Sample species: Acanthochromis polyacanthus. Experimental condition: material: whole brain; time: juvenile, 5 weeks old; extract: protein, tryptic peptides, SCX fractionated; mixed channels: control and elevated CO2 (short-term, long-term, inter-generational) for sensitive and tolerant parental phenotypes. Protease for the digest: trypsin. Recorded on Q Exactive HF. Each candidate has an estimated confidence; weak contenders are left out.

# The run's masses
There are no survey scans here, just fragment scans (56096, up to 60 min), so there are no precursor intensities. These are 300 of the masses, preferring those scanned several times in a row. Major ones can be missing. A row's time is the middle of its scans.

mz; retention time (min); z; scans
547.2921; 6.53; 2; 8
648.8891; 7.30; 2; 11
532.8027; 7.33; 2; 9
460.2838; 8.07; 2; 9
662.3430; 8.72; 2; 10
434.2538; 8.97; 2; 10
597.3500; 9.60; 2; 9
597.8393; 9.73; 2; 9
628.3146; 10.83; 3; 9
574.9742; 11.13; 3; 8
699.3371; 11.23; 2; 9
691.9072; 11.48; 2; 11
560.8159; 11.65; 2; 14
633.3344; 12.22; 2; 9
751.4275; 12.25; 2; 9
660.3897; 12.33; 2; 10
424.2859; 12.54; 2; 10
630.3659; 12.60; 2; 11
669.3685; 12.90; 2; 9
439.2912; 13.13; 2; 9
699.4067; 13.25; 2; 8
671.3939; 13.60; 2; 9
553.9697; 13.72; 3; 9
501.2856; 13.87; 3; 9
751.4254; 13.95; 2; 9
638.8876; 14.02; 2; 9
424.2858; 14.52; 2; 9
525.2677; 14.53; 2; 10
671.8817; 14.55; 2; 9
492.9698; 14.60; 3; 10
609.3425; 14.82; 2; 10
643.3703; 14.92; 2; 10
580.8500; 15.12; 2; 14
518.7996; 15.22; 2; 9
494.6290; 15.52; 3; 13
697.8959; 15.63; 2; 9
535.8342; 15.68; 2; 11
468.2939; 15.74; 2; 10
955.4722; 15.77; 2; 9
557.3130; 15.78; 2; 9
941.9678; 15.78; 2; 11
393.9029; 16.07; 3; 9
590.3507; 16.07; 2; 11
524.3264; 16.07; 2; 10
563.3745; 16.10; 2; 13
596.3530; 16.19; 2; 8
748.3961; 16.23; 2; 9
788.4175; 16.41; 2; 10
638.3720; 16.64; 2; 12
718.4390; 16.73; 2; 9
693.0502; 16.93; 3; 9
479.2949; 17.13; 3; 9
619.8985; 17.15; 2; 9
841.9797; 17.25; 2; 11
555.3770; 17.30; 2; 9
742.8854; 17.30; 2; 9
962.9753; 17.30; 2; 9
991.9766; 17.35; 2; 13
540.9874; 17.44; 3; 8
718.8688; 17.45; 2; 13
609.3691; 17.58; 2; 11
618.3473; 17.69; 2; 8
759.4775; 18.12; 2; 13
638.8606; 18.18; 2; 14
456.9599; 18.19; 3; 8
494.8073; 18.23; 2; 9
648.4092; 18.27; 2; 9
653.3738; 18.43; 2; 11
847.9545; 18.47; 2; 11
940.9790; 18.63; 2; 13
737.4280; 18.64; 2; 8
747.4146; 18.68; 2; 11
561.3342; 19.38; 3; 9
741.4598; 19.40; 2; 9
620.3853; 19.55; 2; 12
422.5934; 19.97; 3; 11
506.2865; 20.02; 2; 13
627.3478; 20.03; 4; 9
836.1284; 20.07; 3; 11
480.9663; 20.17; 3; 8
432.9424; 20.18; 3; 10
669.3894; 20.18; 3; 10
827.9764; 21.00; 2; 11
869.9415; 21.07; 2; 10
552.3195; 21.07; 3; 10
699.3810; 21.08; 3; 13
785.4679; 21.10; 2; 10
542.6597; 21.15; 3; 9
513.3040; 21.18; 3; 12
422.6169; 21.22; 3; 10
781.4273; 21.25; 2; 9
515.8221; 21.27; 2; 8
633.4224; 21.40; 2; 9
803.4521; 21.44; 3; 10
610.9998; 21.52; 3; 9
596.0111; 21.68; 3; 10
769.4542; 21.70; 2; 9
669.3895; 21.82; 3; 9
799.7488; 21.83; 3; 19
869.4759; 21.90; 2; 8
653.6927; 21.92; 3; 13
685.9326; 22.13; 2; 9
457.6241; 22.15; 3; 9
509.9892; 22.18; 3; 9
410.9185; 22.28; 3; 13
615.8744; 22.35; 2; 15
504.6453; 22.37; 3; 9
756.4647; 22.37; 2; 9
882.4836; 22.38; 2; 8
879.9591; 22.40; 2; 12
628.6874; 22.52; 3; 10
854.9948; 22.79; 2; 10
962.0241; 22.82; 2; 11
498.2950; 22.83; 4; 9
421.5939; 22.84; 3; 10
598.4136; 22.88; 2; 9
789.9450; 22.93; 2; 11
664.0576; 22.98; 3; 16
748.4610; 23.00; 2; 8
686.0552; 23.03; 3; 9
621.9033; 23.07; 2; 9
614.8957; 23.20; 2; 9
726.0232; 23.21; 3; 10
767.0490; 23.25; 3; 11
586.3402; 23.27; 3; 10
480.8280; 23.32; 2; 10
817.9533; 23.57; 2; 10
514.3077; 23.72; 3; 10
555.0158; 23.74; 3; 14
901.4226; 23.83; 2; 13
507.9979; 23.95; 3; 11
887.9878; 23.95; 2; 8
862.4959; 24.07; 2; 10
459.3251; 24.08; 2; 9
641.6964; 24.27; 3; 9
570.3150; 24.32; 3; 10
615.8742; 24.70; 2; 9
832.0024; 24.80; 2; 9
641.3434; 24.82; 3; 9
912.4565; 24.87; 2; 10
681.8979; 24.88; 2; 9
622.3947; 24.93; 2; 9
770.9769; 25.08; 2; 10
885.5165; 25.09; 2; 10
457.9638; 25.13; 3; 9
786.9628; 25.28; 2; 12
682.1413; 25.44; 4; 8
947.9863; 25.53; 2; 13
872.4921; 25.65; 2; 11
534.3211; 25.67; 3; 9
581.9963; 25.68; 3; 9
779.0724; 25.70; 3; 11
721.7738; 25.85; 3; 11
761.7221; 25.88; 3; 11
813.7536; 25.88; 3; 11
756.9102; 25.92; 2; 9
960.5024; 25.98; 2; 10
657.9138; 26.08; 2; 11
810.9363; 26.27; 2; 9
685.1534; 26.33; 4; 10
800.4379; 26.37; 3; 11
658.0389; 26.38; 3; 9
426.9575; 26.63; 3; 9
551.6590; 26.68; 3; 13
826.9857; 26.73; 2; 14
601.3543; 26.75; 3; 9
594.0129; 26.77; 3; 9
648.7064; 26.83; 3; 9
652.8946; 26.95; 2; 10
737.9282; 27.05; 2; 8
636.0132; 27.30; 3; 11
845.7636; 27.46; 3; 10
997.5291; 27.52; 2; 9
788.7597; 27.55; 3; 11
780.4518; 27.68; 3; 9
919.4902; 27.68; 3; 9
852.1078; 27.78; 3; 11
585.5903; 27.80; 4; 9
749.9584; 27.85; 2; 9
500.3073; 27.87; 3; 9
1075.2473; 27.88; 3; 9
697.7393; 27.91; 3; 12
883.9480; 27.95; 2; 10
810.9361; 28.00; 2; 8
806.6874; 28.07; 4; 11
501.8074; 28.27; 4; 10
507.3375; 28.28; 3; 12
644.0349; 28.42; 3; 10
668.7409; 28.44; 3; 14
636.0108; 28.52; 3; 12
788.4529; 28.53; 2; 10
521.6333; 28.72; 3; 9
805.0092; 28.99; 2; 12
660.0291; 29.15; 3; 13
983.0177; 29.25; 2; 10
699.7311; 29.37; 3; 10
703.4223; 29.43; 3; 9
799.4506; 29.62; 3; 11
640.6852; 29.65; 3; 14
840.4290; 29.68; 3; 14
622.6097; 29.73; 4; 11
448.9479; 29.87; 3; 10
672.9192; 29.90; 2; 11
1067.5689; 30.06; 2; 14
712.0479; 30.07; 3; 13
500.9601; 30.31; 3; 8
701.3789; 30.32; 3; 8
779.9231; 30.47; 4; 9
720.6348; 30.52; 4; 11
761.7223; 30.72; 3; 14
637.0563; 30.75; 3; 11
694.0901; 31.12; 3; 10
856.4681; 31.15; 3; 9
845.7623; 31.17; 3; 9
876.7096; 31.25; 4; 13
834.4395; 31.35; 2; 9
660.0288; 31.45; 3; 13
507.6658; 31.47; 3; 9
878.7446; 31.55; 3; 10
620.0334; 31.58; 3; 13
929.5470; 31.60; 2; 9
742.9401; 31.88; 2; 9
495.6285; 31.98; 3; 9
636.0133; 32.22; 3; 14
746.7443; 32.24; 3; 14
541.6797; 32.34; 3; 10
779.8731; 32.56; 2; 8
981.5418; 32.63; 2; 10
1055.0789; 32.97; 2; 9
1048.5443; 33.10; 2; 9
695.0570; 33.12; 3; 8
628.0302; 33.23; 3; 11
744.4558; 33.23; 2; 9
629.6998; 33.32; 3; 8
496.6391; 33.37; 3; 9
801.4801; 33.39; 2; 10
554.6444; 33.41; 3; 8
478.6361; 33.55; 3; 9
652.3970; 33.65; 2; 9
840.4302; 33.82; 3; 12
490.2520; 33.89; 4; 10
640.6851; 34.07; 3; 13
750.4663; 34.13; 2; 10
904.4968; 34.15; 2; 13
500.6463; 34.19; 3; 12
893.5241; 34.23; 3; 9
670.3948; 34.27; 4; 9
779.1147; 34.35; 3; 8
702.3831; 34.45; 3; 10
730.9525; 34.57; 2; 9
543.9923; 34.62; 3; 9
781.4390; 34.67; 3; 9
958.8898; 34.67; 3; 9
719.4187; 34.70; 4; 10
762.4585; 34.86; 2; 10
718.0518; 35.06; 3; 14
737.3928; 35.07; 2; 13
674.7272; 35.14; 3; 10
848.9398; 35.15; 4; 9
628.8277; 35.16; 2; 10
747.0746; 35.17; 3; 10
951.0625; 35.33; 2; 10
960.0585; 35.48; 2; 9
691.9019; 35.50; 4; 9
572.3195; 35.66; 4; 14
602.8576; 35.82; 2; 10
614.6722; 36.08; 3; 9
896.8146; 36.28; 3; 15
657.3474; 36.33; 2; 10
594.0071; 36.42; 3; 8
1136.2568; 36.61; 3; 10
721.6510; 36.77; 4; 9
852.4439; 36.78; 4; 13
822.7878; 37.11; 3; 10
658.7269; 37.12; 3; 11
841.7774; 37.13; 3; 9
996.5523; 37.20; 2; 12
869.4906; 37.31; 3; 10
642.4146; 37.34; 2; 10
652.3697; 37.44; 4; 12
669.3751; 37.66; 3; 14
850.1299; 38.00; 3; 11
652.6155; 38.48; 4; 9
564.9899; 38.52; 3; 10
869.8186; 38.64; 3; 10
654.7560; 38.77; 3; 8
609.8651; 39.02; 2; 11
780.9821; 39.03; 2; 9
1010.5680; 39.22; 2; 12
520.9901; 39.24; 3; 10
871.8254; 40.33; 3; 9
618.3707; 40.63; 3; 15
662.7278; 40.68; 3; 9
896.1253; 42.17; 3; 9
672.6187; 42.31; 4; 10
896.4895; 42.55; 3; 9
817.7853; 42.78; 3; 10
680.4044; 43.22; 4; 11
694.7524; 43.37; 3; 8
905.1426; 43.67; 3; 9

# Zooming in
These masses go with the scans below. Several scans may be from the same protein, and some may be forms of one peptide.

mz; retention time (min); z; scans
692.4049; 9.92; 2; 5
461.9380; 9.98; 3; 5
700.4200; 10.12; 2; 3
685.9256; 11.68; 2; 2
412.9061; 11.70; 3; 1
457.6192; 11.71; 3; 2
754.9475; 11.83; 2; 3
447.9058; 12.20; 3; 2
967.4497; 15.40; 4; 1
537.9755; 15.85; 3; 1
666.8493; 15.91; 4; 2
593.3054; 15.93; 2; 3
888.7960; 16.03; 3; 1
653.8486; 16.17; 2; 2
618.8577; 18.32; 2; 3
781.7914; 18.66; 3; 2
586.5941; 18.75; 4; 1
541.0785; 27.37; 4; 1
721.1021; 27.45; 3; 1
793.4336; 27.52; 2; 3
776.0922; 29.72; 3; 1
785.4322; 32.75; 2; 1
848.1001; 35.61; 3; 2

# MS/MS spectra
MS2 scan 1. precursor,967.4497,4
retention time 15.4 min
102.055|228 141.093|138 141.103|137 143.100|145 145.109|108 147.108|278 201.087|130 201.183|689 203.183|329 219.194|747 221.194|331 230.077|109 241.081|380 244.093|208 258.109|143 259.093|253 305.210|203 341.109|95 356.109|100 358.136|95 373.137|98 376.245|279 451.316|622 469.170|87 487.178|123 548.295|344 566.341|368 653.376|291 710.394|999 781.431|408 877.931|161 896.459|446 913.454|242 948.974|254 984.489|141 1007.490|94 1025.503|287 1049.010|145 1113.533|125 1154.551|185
Candidate peptides:
* [iTRAQ8plex]-AGDK[iTRAQ8plex]EGSGGEEEAAAEEEGGDQEEDAGSDK[iTRAQ8plex] at M+1 (confident)
From: Neurofilament medium chain a (A0A3Q1HS12)
Fragment ions:
- 451.316: y1
- 566.341: y2
- 653.376: y3
- 710.394: y4
- 781.431: y5
- 896.459: y6
- 1025.503: y7
- 1154.551: y8
- 376.245: b1
- 548.295: b3
- 877.931: b12^2
- 913.454: b13^2
- 948.974: b14^2
- 984.489: b15^2
- 1049.010: b16^2
- 1113.533: b17^2
- 1007.490: y7-18
- 201.087: internal EA
- 230.077: internal GGD
- 241.081: internal EE-18
- 244.093: internal DQ
- 258.109: internal QE
- 259.093: internal EE
- 358.136: internal GGDQ
- 373.137: internal DQE
- 102.055: imm E
- 305.210: intact tag

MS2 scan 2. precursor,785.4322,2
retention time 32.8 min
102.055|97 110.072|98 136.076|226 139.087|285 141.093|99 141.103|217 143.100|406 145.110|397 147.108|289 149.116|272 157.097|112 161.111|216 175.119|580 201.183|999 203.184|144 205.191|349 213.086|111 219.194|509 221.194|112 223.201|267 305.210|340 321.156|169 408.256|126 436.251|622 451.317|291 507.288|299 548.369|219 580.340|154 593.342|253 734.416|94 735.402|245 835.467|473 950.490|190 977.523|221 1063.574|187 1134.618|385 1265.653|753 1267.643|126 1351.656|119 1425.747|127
Candidate peptides:
* [iTRAQ8plex]-MALDIEIAAYR (confident)
From: Neurofilament medium chain a (A0A3Q1HS12)
Fragment ions:
- 175.119: y1
- 593.342: y5
- 835.467: y7
- 950.490: y8
- 1063.574: y9
- 1134.618: y10
- 436.251: b1
- 507.288: b2
- 735.402: b4
- 977.523: b6
- 321.156: y2-17
- 408.256: a1
- 102.055: imm E
- 136.076: imm Y
- 305.210: intact tag

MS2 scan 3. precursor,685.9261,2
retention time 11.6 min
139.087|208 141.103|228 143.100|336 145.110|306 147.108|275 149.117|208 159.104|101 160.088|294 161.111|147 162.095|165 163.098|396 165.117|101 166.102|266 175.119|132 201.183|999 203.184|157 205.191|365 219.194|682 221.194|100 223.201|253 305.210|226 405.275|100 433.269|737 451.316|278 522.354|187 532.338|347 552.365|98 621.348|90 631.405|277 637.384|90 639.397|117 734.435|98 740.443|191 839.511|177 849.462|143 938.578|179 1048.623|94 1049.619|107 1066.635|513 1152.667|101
Candidate peptides:
* [iTRAQ8plex]-QVVTSTK[iTRAQ8plex] (confident)
From: Neurofilament medium chain a (A0A3Q1HS12)
Fragment ions:
- 451.316: y1
- 552.365: y2
- 639.397: y3
- 740.443: y4
- 839.511: y5
- 938.578: y6
- 433.269: b1
- 532.338: b2
- 631.405: b3
- 405.275: a1
- 305.210: intact tag

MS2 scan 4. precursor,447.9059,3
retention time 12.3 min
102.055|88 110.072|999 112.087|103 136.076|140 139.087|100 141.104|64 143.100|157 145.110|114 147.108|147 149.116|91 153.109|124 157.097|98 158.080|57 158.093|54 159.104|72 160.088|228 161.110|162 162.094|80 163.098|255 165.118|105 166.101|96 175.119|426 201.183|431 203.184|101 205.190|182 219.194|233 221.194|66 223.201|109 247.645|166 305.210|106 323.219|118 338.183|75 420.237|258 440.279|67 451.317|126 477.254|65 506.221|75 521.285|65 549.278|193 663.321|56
Candidate peptides:
* [iTRAQ8plex]-DEIADYRR (confident)
From: Neurofilament medium chain a (A0A3Q1HS12)
Fragment ions:
- 175.119: y1
- 247.645: y3^2
- 420.237: b1
- 549.278: b2
- 158.093: y1-17
- 477.254: y3-17
- 663.321: y5-17
- 521.285: a2
- 102.055: imm E
- 112.087: imm R-17
- 136.076: imm Y
- 305.210: intact tag

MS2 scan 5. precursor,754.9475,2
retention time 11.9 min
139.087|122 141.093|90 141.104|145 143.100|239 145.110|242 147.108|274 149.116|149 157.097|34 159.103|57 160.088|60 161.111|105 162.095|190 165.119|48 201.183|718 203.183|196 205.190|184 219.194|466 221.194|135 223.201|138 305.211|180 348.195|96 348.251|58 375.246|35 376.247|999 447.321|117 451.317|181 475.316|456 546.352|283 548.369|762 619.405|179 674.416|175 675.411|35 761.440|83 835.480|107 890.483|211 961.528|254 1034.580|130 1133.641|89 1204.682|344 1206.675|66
Candidate peptides:
* [iTRAQ8plex]-AVAQSEAPK[iTRAQ8plex] (confident)
From: Neurofilament medium chain a (A0A3Q1HS12)
Fragment ions:
- 451.317: y1
- 548.369: y2
- 619.405: y3
- 835.480: y5
- 1034.580: y7
- 1133.641: y8
- 376.247: b1
- 475.316: b2
- 546.352: b3
- 674.416: b4
- 761.440: b5
- 890.483: b6
- 961.528: b7
- 348.251: a1
- 447.321: a2
- 305.211: intact tag

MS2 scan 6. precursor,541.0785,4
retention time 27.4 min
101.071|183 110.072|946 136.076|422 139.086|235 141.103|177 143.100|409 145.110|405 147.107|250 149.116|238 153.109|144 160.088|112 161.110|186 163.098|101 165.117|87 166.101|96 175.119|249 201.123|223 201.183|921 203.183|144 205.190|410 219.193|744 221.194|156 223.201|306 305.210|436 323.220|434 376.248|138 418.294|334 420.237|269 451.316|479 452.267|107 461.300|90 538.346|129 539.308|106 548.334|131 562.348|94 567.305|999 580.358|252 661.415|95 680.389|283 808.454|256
Candidate peptides:
* [iTRAQ8plex]-FDLQLK[iTRAQ8plex]DLEK[iTRAQ8plex] (confident)
From: Small ribosomal subunit protein uS8 (A0A3Q1GHA9)
Fragment ions:
- 451.316: y1
- 580.358: y2
- 567.305: b2
- 680.389: b3
- 808.454: b4
- 562.348: y2-18
- 539.308: a2
- 661.415: internal LK[iTRAQ8plex]D
- 101.071: imm Q
- 305.210: intact tag

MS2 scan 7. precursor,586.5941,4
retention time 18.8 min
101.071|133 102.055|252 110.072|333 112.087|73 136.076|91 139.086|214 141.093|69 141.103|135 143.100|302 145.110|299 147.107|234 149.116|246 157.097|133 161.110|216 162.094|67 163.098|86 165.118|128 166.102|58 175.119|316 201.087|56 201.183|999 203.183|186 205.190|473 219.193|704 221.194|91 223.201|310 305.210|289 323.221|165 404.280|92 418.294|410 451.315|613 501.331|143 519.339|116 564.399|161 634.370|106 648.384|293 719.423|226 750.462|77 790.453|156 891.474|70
Candidate peptides:
* [iTRAQ8plex]-LTEAAEQNK[iTRAQ8plex]DAIK[iTRAQ8plex] (confident)
From: Neurofilament medium chain a (A0A3Q1HS12)
Fragment ions:
- 451.315: y1
- 564.399: y2
- 750.462: y4
- 418.294: b1
- 519.339: b2
- 648.384: b3
- 719.423: b4
- 790.453: b5
- 501.331: b2-18
- 101.071: imm Q
- 102.055: imm E
- 305.210: intact tag

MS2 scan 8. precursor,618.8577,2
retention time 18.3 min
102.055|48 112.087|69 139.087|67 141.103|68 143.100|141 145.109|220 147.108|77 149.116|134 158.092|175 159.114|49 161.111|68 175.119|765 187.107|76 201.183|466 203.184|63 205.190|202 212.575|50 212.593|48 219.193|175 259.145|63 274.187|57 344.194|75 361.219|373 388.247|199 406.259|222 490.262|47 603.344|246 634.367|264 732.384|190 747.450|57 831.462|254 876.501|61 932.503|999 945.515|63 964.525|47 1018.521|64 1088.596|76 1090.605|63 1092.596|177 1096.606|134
Candidate peptides:
* [iTRAQ8plex]-TVELESVR (confident)
From: Neurofilament medium chain a (A0A3Q1HS12)
Fragment ions:
- 175.119: y1
- 274.187: y2
- 361.219: y3
- 490.262: y4
- 603.344: y5
- 732.384: y6
- 831.462: y7
- 406.259: b1
- 634.367: b3
- 747.450: b4
- 876.501: b5
- 158.092: y1-17
- 344.194: y3-17
- 945.515: b6-18
- 159.114: internal SV-28
- 187.107: internal SV
- 102.055: imm E
- 112.087: imm R-17

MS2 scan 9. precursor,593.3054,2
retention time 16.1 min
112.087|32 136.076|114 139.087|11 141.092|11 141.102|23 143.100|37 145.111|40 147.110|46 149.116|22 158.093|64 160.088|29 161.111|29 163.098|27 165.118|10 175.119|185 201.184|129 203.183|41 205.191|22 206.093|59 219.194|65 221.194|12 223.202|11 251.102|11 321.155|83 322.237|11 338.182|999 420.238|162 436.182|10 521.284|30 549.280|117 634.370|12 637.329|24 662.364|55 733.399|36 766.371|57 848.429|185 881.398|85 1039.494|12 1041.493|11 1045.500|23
Compared with scan 4, this peptide measures about 156.10 Da lighter. Recurring here: that scan's b1, b2 and y1.
Candidate peptides:
* [iTRAQ8plex]-DEIADYR (confident)
From: Neurofilament medium chain a (A0A3Q1HS12)
Fragment ions:
- 175.119: y1
- 338.182: y2
- 637.329: y5
- 766.371: y6
- 420.238: b1
- 549.280: b2
- 662.364: b3
- 733.399: b4
- 848.429: b5
- 158.093: y1-17
- 321.155: y2-17
- 436.182: y3-17
- 521.284: a2
- 634.370: a3
- 112.087: imm R-17
- 136.076: imm Y

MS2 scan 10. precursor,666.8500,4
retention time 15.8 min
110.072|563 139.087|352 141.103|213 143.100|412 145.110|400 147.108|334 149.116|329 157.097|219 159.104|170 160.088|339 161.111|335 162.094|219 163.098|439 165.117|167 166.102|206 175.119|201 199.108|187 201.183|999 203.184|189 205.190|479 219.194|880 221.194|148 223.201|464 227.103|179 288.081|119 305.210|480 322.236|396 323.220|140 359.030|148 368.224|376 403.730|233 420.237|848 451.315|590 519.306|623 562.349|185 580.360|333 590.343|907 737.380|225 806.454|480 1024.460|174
Candidate peptides:
* [iTRAQ8plex]-DVAM[Oxidation]N[Deamidated]GDIDK[iTRAQ8plex]SSPEEK[iTRAQ8plex] (probable)
From: Neurofilament medium chain a (A0A3Q1HS12)
Fragment ions:
- 451.315: y1
- 580.360: y2
- 806.454: y4
- 403.730: y4^2
- 420.237: b1
- 519.306: b2
- 590.343: b3
- 737.380: b4
- 1024.460: b7
- 562.349: a3
- 288.081: internal N[Deamidated]GD
- 305.210: intact tag

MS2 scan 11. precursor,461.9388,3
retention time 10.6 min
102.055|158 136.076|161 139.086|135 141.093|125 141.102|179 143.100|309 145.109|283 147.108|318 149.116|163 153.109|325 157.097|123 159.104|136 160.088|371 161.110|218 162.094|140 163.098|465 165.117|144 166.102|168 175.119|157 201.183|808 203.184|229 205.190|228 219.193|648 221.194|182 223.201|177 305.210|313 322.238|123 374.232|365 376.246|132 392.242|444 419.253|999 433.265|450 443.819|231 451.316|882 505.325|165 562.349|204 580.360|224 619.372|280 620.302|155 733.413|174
Candidate peptides:
* [iTRAQ8plex]-SINNAEK[iTRAQ8plex] (confident)
From: Small ribosomal subunit protein uS8 (A0A3Q1GHA9)
Fragment ions:
- 451.316: y1
- 580.360: y2
- 392.242: b1
- 505.325: b2
- 619.372: b3
- 733.413: b4
- 562.349: y2-18
- 102.055: imm E
- 305.210: intact tag

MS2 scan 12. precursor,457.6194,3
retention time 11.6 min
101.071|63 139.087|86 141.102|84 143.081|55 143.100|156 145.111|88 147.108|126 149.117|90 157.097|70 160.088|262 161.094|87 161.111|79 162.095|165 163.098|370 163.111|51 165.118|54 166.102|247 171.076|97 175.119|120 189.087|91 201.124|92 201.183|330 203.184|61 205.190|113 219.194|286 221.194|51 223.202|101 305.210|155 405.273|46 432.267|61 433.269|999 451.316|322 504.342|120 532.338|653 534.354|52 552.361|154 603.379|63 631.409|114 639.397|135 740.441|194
The same neutral mass as scan 3, in a different charge state and at about the same time. The peaks in common include scan 3's b1, b2, b3, y1, y2, y3 and y4.
Candidate peptides:
* [iTRAQ8plex]-QVVTSTK[iTRAQ8plex] (confident)
From: Neurofilament medium chain a (A0A3Q1HS12)
Fragment ions:
- 451.316: y1
- 552.361: y2
- 639.397: y3
- 740.441: y4
- 433.269: b1
- 532.338: b2
- 631.409: b3
- 534.354: y2-18
- 405.273: a1
- 504.342: a2
- 171.076: internal TS-18
- 189.087: internal TS
- 201.124: internal VT
- 101.071: imm Q
- 305.210: intact tag

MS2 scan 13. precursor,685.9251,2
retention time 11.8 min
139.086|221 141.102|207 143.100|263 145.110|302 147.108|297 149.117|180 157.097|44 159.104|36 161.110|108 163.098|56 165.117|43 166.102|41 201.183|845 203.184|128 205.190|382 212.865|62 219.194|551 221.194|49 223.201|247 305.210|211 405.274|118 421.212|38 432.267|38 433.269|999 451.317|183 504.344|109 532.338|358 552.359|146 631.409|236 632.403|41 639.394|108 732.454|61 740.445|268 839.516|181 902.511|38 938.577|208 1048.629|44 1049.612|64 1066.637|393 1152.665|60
Same neutral mass as scan 12, in a different charge state and at about the same time. The peaks in common include scan 12's b1, b2, b3, y1, y2, y3 and y4.
Candidate peptides:
* [iTRAQ8plex]-QVVTSTK[iTRAQ8plex] (confident)
From: Neurofilament medium chain a (A0A3Q1HS12)
Fragment ions:
- 451.317: y1
- 552.359: y2
- 639.394: y3
- 740.445: y4
- 839.516: y5
- 938.577: y6
- 433.269: b1
- 532.338: b2
- 631.409: b3
- 732.454: b4
- 902.511: b6-18
- 405.274: a1
- 504.344: a2
- 305.210: intact tag

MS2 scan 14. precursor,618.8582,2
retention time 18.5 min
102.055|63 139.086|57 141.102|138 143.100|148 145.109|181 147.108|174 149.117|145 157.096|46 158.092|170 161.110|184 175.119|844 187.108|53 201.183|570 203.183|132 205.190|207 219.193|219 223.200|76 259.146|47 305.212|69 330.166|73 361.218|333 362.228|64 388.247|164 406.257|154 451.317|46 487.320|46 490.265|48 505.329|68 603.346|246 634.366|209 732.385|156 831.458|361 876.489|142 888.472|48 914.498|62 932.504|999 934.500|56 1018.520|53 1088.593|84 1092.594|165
Same precursor as scan 8 and at about the same time. Shared peaks include that scan's b3, b5, y1, y3, y4, y5, y6 and y7.
Candidate peptides:
* [iTRAQ8plex]-TVELESVR (confident)
From: Neurofilament medium chain a (A0A3Q1HS12)
Fragment ions:
- 175.119: y1
- 361.218: y3
- 490.265: y4
- 603.346: y5
- 732.385: y6
- 831.458: y7
- 406.257: b1
- 505.329: b2
- 634.366: b3
- 876.489: b5
- 158.092: y1-17
- 487.320: b2-18
- 330.166: internal LES
- 102.055: imm E
- 305.212: intact tag

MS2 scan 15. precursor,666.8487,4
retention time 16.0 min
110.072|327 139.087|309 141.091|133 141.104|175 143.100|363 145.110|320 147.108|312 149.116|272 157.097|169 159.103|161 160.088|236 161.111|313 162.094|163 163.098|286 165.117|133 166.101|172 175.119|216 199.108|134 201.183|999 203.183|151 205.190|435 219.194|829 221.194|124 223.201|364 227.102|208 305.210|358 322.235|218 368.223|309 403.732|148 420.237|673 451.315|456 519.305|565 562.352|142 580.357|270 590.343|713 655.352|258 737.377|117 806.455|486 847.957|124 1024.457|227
The same precursor as scan 10 and at about the same time. The peaks in common include that scan's b2, b3, b4, b7, y1, y2, y4 and y4^2.
Candidate peptides:
* [iTRAQ8plex]-DVAM[Oxidation]N[Deamidated]GDIDK[iTRAQ8plex]SSPEEK[iTRAQ8plex] (probable)
From: Neurofilament medium chain a (A0A3Q1HS12)
Fragment ions:
- 451.315: y1
- 580.357: y2
- 806.455: y4
- 403.732: y4^2
- 420.237: b1
- 519.305: b2
- 590.343: b3
- 737.377: b4
- 1024.457: b7
- 562.352: a3
- 305.210: intact tag

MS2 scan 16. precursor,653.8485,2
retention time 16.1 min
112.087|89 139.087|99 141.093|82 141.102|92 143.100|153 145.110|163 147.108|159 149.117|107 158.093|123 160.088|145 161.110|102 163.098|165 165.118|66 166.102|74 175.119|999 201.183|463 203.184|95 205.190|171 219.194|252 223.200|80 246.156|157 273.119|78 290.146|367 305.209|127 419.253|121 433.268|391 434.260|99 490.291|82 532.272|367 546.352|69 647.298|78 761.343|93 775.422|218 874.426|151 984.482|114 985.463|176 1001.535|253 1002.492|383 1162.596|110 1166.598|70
Candidate peptides:
* [iTRAQ8plex]-QLNDIEDR (confident)
From: Neurofilament medium chain a (A0A3Q1HS12)
Fragment ions:
- 175.119: y1
- 290.146: y2
- 532.272: y4
- 647.298: y5
- 761.343: y6
- 874.426: y7
- 433.268: b1
- 546.352: b2
- 775.422: b4
- 158.093: y1-17
- 273.119: y2-17
- 112.087: imm R-17

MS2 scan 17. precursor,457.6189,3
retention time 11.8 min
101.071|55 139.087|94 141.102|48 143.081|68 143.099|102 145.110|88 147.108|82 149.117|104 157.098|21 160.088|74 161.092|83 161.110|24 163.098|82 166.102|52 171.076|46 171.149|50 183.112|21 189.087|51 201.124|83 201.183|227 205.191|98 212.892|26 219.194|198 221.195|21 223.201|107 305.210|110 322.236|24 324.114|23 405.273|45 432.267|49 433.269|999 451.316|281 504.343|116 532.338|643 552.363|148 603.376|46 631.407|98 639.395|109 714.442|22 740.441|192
The same neutral mass as scan 13, at another charge and at about the same time. The peaks in common include that scan's b1, b2, b3, y1, y2, y3 and y4.
Candidate peptides:
* [iTRAQ8plex]-QVVTSTK[iTRAQ8plex] (confident)
From: Neurofilament medium chain a (A0A3Q1HS12)
Fragment ions:
- 451.316: y1
- 552.363: y2
- 639.395: y3
- 740.441: y4
- 433.269: b1
- 532.338: b2
- 631.407: b3
- 714.442: b4-18
- 405.273: a1
- 504.343: a2
- 161.092: internal TS-28
- 171.076: internal TS-18
- 183.112: internal VT-18
- 189.087: internal TS
- 201.124: internal VT
- 101.071: imm Q
- 305.210: intact tag

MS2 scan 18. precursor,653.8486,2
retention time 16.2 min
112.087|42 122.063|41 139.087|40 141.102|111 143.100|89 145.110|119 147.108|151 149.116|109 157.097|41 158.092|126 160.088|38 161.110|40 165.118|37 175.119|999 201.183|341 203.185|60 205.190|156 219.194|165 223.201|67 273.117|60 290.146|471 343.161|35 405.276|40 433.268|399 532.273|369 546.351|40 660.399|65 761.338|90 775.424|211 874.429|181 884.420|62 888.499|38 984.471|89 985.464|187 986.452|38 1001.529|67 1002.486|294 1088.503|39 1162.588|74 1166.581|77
Same precursor as scan 16 and at about the same time. Shared peaks include that scan's b1, b2, b4, y1, y2, y4, y6 and y7.
Candidate peptides:
* [iTRAQ8plex]-QLNDIEDR (confident)
From: Neurofilament medium chain a (A0A3Q1HS12)
Fragment ions:
- 175.119: y1
- 290.146: y2
- 532.273: y4
- 761.338: y6
- 874.429: y7
- 433.268: b1
- 546.351: b2
- 660.399: b3
- 775.424: b4
- 888.499: b5
- 158.092: y1-17
- 273.117: y2-17
- 405.276: a1
- 343.161: internal LND
- 112.087: imm R-17

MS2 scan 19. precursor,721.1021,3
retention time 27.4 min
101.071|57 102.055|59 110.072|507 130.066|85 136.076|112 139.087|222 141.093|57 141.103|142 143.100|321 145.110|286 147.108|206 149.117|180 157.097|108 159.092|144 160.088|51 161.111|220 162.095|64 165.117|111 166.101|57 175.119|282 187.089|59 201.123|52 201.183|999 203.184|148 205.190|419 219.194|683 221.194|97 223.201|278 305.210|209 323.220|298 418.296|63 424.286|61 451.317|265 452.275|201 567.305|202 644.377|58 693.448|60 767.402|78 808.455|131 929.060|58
The same neutral mass as scan 6, at another charge and at about the same time. Recurring here: that scan's b2, b4 and y1.
Candidate peptides:
* [iTRAQ8plex]-FDLQLK[iTRAQ8plex]DLEK[iTRAQ8plex] (probable)
From: Small ribosomal subunit protein uS8 (A0A3Q1GHA9)
Fragment ions:
- 451.317: y1
- 693.448: y3
- 452.275: b1
- 567.305: b2
- 808.455: b4
- 424.286: a1
- 101.071: imm Q
- 102.055: imm E
- 305.210: intact tag

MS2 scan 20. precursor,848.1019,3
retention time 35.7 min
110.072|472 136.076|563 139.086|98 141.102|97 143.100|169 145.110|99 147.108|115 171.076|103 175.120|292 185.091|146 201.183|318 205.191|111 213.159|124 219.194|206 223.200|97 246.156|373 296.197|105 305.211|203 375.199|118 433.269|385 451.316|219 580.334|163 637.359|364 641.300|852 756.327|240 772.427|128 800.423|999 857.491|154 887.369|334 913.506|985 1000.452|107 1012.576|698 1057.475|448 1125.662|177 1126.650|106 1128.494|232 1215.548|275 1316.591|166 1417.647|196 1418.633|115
Candidate peptides:
* [iTRAQ8plex]-QFGYIVLTTSAGIMDHEEAR (confident)
From: Small ribosomal subunit protein uS8 (A0A3Q1GHA9)
Fragment ions:
- 175.120: y1
- 246.156: y2
- 375.199: y3
- 641.300: y5
- 756.327: y6
- 887.369: y7
- 1000.452: y8
- 1057.475: y9
- 1215.548: y11
- 1316.591: y12
- 1417.647: y13
- 433.269: b1
- 580.334: b2
- 637.359: b3
- 800.423: b4
- 913.506: b5
- 1012.576: b6
- 1125.662: b7
- 772.427: a4
- 213.159: internal IV
- 110.072: imm H
- 136.076: imm Y
- 305.211: intact tag

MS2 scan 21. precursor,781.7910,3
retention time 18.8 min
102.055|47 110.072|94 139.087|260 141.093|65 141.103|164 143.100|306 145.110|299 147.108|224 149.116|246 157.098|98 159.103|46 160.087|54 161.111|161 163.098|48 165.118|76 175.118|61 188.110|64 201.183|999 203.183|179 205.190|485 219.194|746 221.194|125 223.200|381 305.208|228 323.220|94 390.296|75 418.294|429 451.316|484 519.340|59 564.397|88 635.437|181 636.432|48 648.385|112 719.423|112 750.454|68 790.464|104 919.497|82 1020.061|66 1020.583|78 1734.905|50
The same neutral mass as scan 7, in a different charge state and at about the same time. The peaks in common include that scan's b1, b2, b3, b4, b5, y1, y2 and y4.
Candidate peptides:
* [iTRAQ8plex]-LTEAAEQNK[iTRAQ8plex]DAIK[iTRAQ8plex] (confident)
From: Neurofilament medium chain a (A0A3Q1HS12)
Fragment ions:
- 451.316: y1
- 564.397: y2
- 635.437: y3
- 750.454: y4
- 418.294: b1
- 519.340: b2
- 648.385: b3
- 719.423: b4
- 790.464: b5
- 919.497: b6
- 390.296: a1
- 102.055: imm E
- 305.208: intact tag

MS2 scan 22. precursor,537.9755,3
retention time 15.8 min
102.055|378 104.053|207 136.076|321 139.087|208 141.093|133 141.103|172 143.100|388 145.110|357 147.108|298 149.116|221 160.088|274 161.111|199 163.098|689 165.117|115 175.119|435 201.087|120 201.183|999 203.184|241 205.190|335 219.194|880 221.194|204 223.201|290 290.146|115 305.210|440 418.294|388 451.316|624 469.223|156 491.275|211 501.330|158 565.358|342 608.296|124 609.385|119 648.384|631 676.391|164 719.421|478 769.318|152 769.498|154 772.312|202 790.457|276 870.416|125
Relative to scan 7, the neutral mass is about 731.44 Da lighter. Recurring here: that scan's b1, b3, b4, b5 and y1.
Candidate peptides:
* [iTRAQ8plex]-LTEAAEQNK[iTRAQ8plex] (confident)
From: Neurofilament medium chain a (A0A3Q1HS12)
Fragment ions:
- 451.316: y1
- 565.358: y2
- 418.294: b1
- 648.384: b3
- 719.421: b4
- 790.457: b5
- 676.391: y3-17
- 501.330: b2-18
- 102.055: imm E
- 305.210: intact tag

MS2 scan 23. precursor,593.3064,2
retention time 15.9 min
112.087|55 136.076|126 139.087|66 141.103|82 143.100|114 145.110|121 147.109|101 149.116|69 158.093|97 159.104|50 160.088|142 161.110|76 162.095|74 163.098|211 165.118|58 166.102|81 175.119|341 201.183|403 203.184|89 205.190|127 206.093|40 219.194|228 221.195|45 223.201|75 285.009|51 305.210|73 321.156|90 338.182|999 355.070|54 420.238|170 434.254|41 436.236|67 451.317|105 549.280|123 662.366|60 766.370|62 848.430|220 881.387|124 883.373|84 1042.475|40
Same precursor as scan 9 and at about the same time. The peaks in common include scan 9's b1, b2, b3, b5, y1, y2 and y6.
Candidate peptides:
* [iTRAQ8plex]-DEIADYR (confident)
From: Neurofilament medium chain a (A0A3Q1HS12)
Fragment ions:
- 175.119: y1
- 338.182: y2
- 766.370: y6
- 420.238: b1
- 549.280: b2
- 662.366: b3
- 848.430: b5
- 158.093: y1-17
- 321.156: y2-17
- 112.087: imm R-17
- 136.076: imm Y
- 305.210: intact tag

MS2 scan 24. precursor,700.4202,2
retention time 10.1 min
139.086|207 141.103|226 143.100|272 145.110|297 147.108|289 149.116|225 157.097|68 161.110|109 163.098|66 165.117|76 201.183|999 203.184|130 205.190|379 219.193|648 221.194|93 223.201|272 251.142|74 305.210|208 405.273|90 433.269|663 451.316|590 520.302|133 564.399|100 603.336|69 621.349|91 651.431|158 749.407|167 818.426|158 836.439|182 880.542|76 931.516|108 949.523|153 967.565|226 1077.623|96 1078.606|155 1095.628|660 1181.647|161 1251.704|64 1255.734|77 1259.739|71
Candidate peptides:
* [iTRAQ8plex]-QSTQSIK[iTRAQ8plex] (confident)
From: Neurofilament medium chain a (A0A3Q1HS12)
Fragment ions:
- 451.316: y1
- 564.399: y2
- 651.431: y3
- 880.542: y5
- 967.565: y6
- 433.269: b1
- 520.302: b2
- 621.349: b3
- 749.407: b4
- 836.439: b5
- 949.523: b6
- 603.336: b3-18
- 818.426: b5-18
- 931.516: b6-18
- 405.273: a1
- 305.210: intact tag

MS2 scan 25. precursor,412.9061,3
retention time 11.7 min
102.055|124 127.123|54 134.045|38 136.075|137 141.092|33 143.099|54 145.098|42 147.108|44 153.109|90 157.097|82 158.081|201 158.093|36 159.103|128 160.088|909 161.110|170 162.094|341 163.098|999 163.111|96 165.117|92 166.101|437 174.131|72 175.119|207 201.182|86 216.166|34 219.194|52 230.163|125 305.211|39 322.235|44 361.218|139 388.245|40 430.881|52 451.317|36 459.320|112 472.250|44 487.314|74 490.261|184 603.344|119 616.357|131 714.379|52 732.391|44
The same neutral mass as scan 8, in a different charge state, but 7 min earlier. Shared peaks include scan 8's y1, y3, y4, y5 and y6.
Candidate peptides:
* [iTRAQ8plex]-TVELESVR (confident)
From: Neurofilament medium chain a (A0A3Q1HS12)
Fragment ions:
- 175.119: y1
- 361.218: y3
- 490.261: y4
- 603.344: y5
- 732.391: y6
- 158.093: y1-17
- 472.250: y4-18
- 714.379: y6-18
- 487.314: b2-18
- 616.357: b3-18
- 102.055: imm E
- 305.211: intact tag

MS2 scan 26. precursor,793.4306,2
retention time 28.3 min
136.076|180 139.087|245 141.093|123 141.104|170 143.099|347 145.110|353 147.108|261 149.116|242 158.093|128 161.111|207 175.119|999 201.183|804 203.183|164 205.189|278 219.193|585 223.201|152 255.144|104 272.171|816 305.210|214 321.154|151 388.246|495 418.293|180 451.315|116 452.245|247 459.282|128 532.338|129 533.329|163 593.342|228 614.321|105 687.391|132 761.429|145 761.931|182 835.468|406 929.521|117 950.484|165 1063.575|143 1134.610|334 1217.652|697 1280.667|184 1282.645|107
Against scan 2, this peptide measures about 16.00 Da heavier. Shared peaks include that scan's y1, y5, y7, y8, y9 and y10. Shifted by that mass: scan 2's b1 to 452.245.
Candidate peptides:
* [iTRAQ8plex]-M[Oxidation]ALDIEIAAYR (confident)
From: Neurofilament medium chain a (A0A3Q1HS12)
Fragment ions:
- 175.119: y1
- 593.342: y5
- 835.468: y7
- 950.484: y8
- 1063.575: y9
- 1134.610: y10
- 452.245: b1
- 158.093: y1-17
- 321.154: y2-17
- 459.282: b2-64
- 687.391: b4-64
- 929.521: b6-64
- 761.429: prec-64^2
- 136.076: imm Y
- 305.210: intact tag
- 761.931: prec-64^2 13C

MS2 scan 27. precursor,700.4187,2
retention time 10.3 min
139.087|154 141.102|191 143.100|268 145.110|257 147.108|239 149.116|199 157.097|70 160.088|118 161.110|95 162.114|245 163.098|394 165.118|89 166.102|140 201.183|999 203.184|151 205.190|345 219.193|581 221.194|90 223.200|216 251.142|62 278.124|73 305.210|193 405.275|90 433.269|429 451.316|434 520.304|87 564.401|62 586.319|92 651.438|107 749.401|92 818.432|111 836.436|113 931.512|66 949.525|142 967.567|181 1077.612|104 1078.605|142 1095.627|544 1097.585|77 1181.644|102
Same precursor as scan 24 and at about the same time. Recurring here: scan 24's b2, b4, b5, b6, y1, y2, y3 and y6.
Candidate peptides:
* [iTRAQ8plex]-QSTQSIK[iTRAQ8plex] (confident)
From: Neurofilament medium chain a (A0A3Q1HS12)
Fragment ions:
- 451.316: y1
- 564.401: y2
- 651.438: y3
- 967.567: y6
- 433.269: b1
- 520.304: b2
- 749.401: b4
- 836.436: b5
- 949.525: b6
- 818.432: b5-18
- 931.512: b6-18
- 405.275: a1
- 305.210: intact tag

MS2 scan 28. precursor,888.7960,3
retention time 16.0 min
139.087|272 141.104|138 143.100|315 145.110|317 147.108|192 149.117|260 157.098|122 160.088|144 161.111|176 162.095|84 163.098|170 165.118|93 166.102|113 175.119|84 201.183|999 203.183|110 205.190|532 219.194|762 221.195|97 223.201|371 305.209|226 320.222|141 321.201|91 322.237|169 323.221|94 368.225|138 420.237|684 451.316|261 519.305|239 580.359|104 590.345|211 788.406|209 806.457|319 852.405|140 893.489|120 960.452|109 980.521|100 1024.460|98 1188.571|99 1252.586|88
Same neutral mass as scan 15, in a different charge state and at about the same time. Recurring here: that scan's b1, b2, b3, b7, y1, y2 and y4.
Candidate peptides:
* [iTRAQ8plex]-DVAM[Oxidation]N[Deamidated]GDIDK[iTRAQ8plex]SSPEEK[iTRAQ8plex] (confident)
From: Neurofilament medium chain a (A0A3Q1HS12)
Fragment ions:
- 451.316: y1
- 580.359: y2
- 806.457: y4
- 893.489: y5
- 980.521: y6
- 420.237: b1
- 519.305: b2
- 590.345: b3
- 852.405: b5
- 1024.460: b7
- 788.406: b5-64
- 960.452: b7-64
- 1188.571: b9-64

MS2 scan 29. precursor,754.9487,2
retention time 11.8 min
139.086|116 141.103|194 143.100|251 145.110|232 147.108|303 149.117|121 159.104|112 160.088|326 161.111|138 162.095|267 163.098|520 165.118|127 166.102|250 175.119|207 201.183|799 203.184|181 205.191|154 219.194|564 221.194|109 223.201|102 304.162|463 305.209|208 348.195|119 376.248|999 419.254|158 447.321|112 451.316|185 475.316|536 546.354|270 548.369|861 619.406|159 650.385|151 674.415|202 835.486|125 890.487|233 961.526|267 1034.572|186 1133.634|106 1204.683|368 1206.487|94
The same precursor as scan 5 and at about the same time. The peaks in common include scan 5's b6, b7, y1, y2, y3, y5, y7 and y8.
Candidate peptides:
* [iTRAQ8plex]-AVAQSEAPK[iTRAQ8plex] (confident)
From: Neurofilament medium chain a (A0A3Q1HS12)
Fragment ions:
- 451.316: y1
- 548.369: y2
- 619.406: y3
- 835.486: y5
- 1034.572: y7
- 1133.634: y8
- 376.248: b1
- 475.316: b2
- 546.354: b3
- 674.415: b4
- 890.487: b6
- 961.526: b7
- 447.321: a2
- 305.209: intact tag

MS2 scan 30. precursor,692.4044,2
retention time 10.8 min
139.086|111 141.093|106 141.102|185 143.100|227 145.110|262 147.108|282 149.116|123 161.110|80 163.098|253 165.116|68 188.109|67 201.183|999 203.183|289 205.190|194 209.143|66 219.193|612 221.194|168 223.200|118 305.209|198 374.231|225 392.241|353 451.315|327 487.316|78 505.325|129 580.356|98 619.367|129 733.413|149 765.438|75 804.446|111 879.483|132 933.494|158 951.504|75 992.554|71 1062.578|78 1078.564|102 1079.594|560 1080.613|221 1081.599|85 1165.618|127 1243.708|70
The same neutral mass as scan 11, in a different charge state and at about the same time. Recurring here: scan 11's b1, b2, b3, b4, y1 and y2.
Candidate peptides:
* [iTRAQ8plex]-SINNAEK[iTRAQ8plex] (confident)
From: Small ribosomal subunit protein uS8 (A0A3Q1GHA9)
Fragment ions:
- 451.315: y1
- 580.356: y2
- 765.438: y4
- 879.483: y5
- 992.554: y6
- 392.241: b1
- 505.325: b2
- 619.367: b3
- 733.413: b4
- 804.446: b5
- 933.494: b6
- 487.316: b2-18
- 305.209: intact tag

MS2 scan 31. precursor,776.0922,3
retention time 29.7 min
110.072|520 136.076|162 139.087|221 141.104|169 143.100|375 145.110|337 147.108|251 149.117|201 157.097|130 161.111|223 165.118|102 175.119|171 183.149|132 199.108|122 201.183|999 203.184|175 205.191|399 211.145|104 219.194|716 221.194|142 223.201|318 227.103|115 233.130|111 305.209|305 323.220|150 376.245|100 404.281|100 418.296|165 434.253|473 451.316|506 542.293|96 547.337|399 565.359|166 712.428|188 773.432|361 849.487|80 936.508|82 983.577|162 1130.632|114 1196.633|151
Candidate peptides:
* [iTRAQ8plex]-ELPEPLFPYSHFNK[iTRAQ8plex] (confident)
From: Rho GTPase activating protein 27 (A0A3Q1G209)
Fragment ions:
- 451.316: y1
- 565.359: y2
- 712.428: y3
- 849.487: y4
- 936.508: y5
- 1196.633: y7
- 434.253: b1
- 547.337: b2
- 773.432: b4
- 983.577: b6
- 1130.632: b7
- 110.072: imm H
- 136.076: imm Y
- 305.209: intact tag

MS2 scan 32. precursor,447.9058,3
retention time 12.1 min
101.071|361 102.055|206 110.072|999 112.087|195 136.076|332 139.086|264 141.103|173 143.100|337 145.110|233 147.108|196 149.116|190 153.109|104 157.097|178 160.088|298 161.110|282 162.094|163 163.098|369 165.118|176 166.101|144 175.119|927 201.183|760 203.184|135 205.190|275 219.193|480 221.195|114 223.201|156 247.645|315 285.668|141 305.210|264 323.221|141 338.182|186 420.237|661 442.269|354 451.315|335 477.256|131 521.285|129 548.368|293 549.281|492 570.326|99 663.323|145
The same precursor as scan 4 and at about the same time. The peaks in common include that scan's b1, b2, y1 and y3^2.
Candidate peptides:
* [iTRAQ8plex]-DEIADYRR (probable)
From: Neurofilament medium chain a (A0A3Q1HS12)
Fragment ions:
- 175.119: y1
- 247.645: y3^2
- 420.237: b1
- 549.281: b2
- 477.256: y3-17
- 663.323: y5-17
- 521.285: a2
- 102.055: imm E
- 112.087: imm R-17
- 136.076: imm Y
- 305.210: intact tag

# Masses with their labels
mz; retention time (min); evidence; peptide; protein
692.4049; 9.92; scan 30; [iTRAQ8plex]-SINNAEK[iTRAQ8plex]; Small ribosomal subunit protein uS8 (A0A3Q1GHA9)
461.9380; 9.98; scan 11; [iTRAQ8plex]-SINNAEK[iTRAQ8plex]; Small ribosomal subunit protein uS8 (A0A3Q1GHA9)
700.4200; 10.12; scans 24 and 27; [iTRAQ8plex]-QSTQSIK[iTRAQ8plex]; Neurofilament medium chain a (A0A3Q1HS12)
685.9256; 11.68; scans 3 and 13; [iTRAQ8plex]-QVVTSTK[iTRAQ8plex]; Neurofilament medium chain a (A0A3Q1HS12)
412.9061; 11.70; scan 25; [iTRAQ8plex]-TVELESVR; Neurofilament medium chain a (A0A3Q1HS12)
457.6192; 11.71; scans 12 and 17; [iTRAQ8plex]-QVVTSTK[iTRAQ8plex]; Neurofilament medium chain a (A0A3Q1HS12)
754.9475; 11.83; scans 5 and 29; [iTRAQ8plex]-AVAQSEAPK[iTRAQ8plex]; Neurofilament medium chain a (A0A3Q1HS12)
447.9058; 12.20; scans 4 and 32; [iTRAQ8plex]-DEIADYRR; Neurofilament medium chain a (A0A3Q1HS12)
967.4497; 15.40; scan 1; [iTRAQ8plex]-AGDK[iTRAQ8plex]EGSGGEEEAAAEEEGGDQEEDAGSDK[iTRAQ8plex] at M+1; Neurofilament medium chain a (A0A3Q1HS12)
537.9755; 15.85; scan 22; [iTRAQ8plex]-LTEAAEQNK[iTRAQ8plex]; Neurofilament medium chain a (A0A3Q1HS12)
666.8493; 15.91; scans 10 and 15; [iTRAQ8plex]-DVAM[Oxidation]N[Deamidated]GDIDK[iTRAQ8plex]SSPEEK[iTRAQ8plex]; Neurofilament medium chain a (A0A3Q1HS12)
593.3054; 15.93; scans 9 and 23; [iTRAQ8plex]-DEIADYR; Neurofilament medium chain a (A0A3Q1HS12)
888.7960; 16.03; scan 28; [iTRAQ8plex]-DVAM[Oxidation]N[Deamidated]GDIDK[iTRAQ8plex]SSPEEK[iTRAQ8plex]; Neurofilament medium chain a (A0A3Q1HS12)
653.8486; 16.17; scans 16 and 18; [iTRAQ8plex]-QLNDIEDR; Neurofilament medium chain a (A0A3Q1HS12)
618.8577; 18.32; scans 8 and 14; [iTRAQ8plex]-TVELESVR; Neurofilament medium chain a (A0A3Q1HS12)
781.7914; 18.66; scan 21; [iTRAQ8plex]-LTEAAEQNK[iTRAQ8plex]DAIK[iTRAQ8plex]; Neurofilament medium chain a (A0A3Q1HS12)
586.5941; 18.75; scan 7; [iTRAQ8plex]-LTEAAEQNK[iTRAQ8plex]DAIK[iTRAQ8plex]; Neurofilament medium chain a (A0A3Q1HS12)
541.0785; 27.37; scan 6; [iTRAQ8plex]-FDLQLK[iTRAQ8plex]DLEK[iTRAQ8plex]; Small ribosomal subunit protein uS8 (A0A3Q1GHA9)
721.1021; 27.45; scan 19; [iTRAQ8plex]-FDLQLK[iTRAQ8plex]DLEK[iTRAQ8plex]; Small ribosomal subunit protein uS8 (A0A3Q1GHA9)
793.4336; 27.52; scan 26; [iTRAQ8plex]-M[Oxidation]ALDIEIAAYR; Neurofilament medium chain a (A0A3Q1HS12)
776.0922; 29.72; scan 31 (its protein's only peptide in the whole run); [iTRAQ8plex]-ELPEPLFPYSHFNK[iTRAQ8plex]; Rho GTPase activating protein 27 (A0A3Q1G209) (rests on one peptide)
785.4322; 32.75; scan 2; [iTRAQ8plex]-MALDIEIAAYR; Neurofilament medium chain a (A0A3Q1HS12)
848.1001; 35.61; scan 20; [iTRAQ8plex]-QFGYIVLTTSAGIMDHEEAR; Small ribosomal subunit protein uS8 (A0A3Q1GHA9)

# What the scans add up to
- Scans 1, 2, 3, 4, 5, 7, 8, 9, 10, 12, 13, 14, 15, 16, 17, 18, 21, 22, 23, 24, 25, 26, 27, 28, 29 and 32: 12 peptides of Neurofilament medium chain a (A0A3Q1HS12). These scans cover residues 292-304, 308-315, 321-328, 337-344, 385-395, 412-418, 607-636, 673-681, 803-818 and 896-902 of its 908 residues.
- Scans 6, 11, 19, 20 and 30: 3 peptides of Small ribosomal subunit protein uS8 (A0A3Q1GHA9). These scans cover residues 13-19, 79-88 and 98-117 of its 130 residues.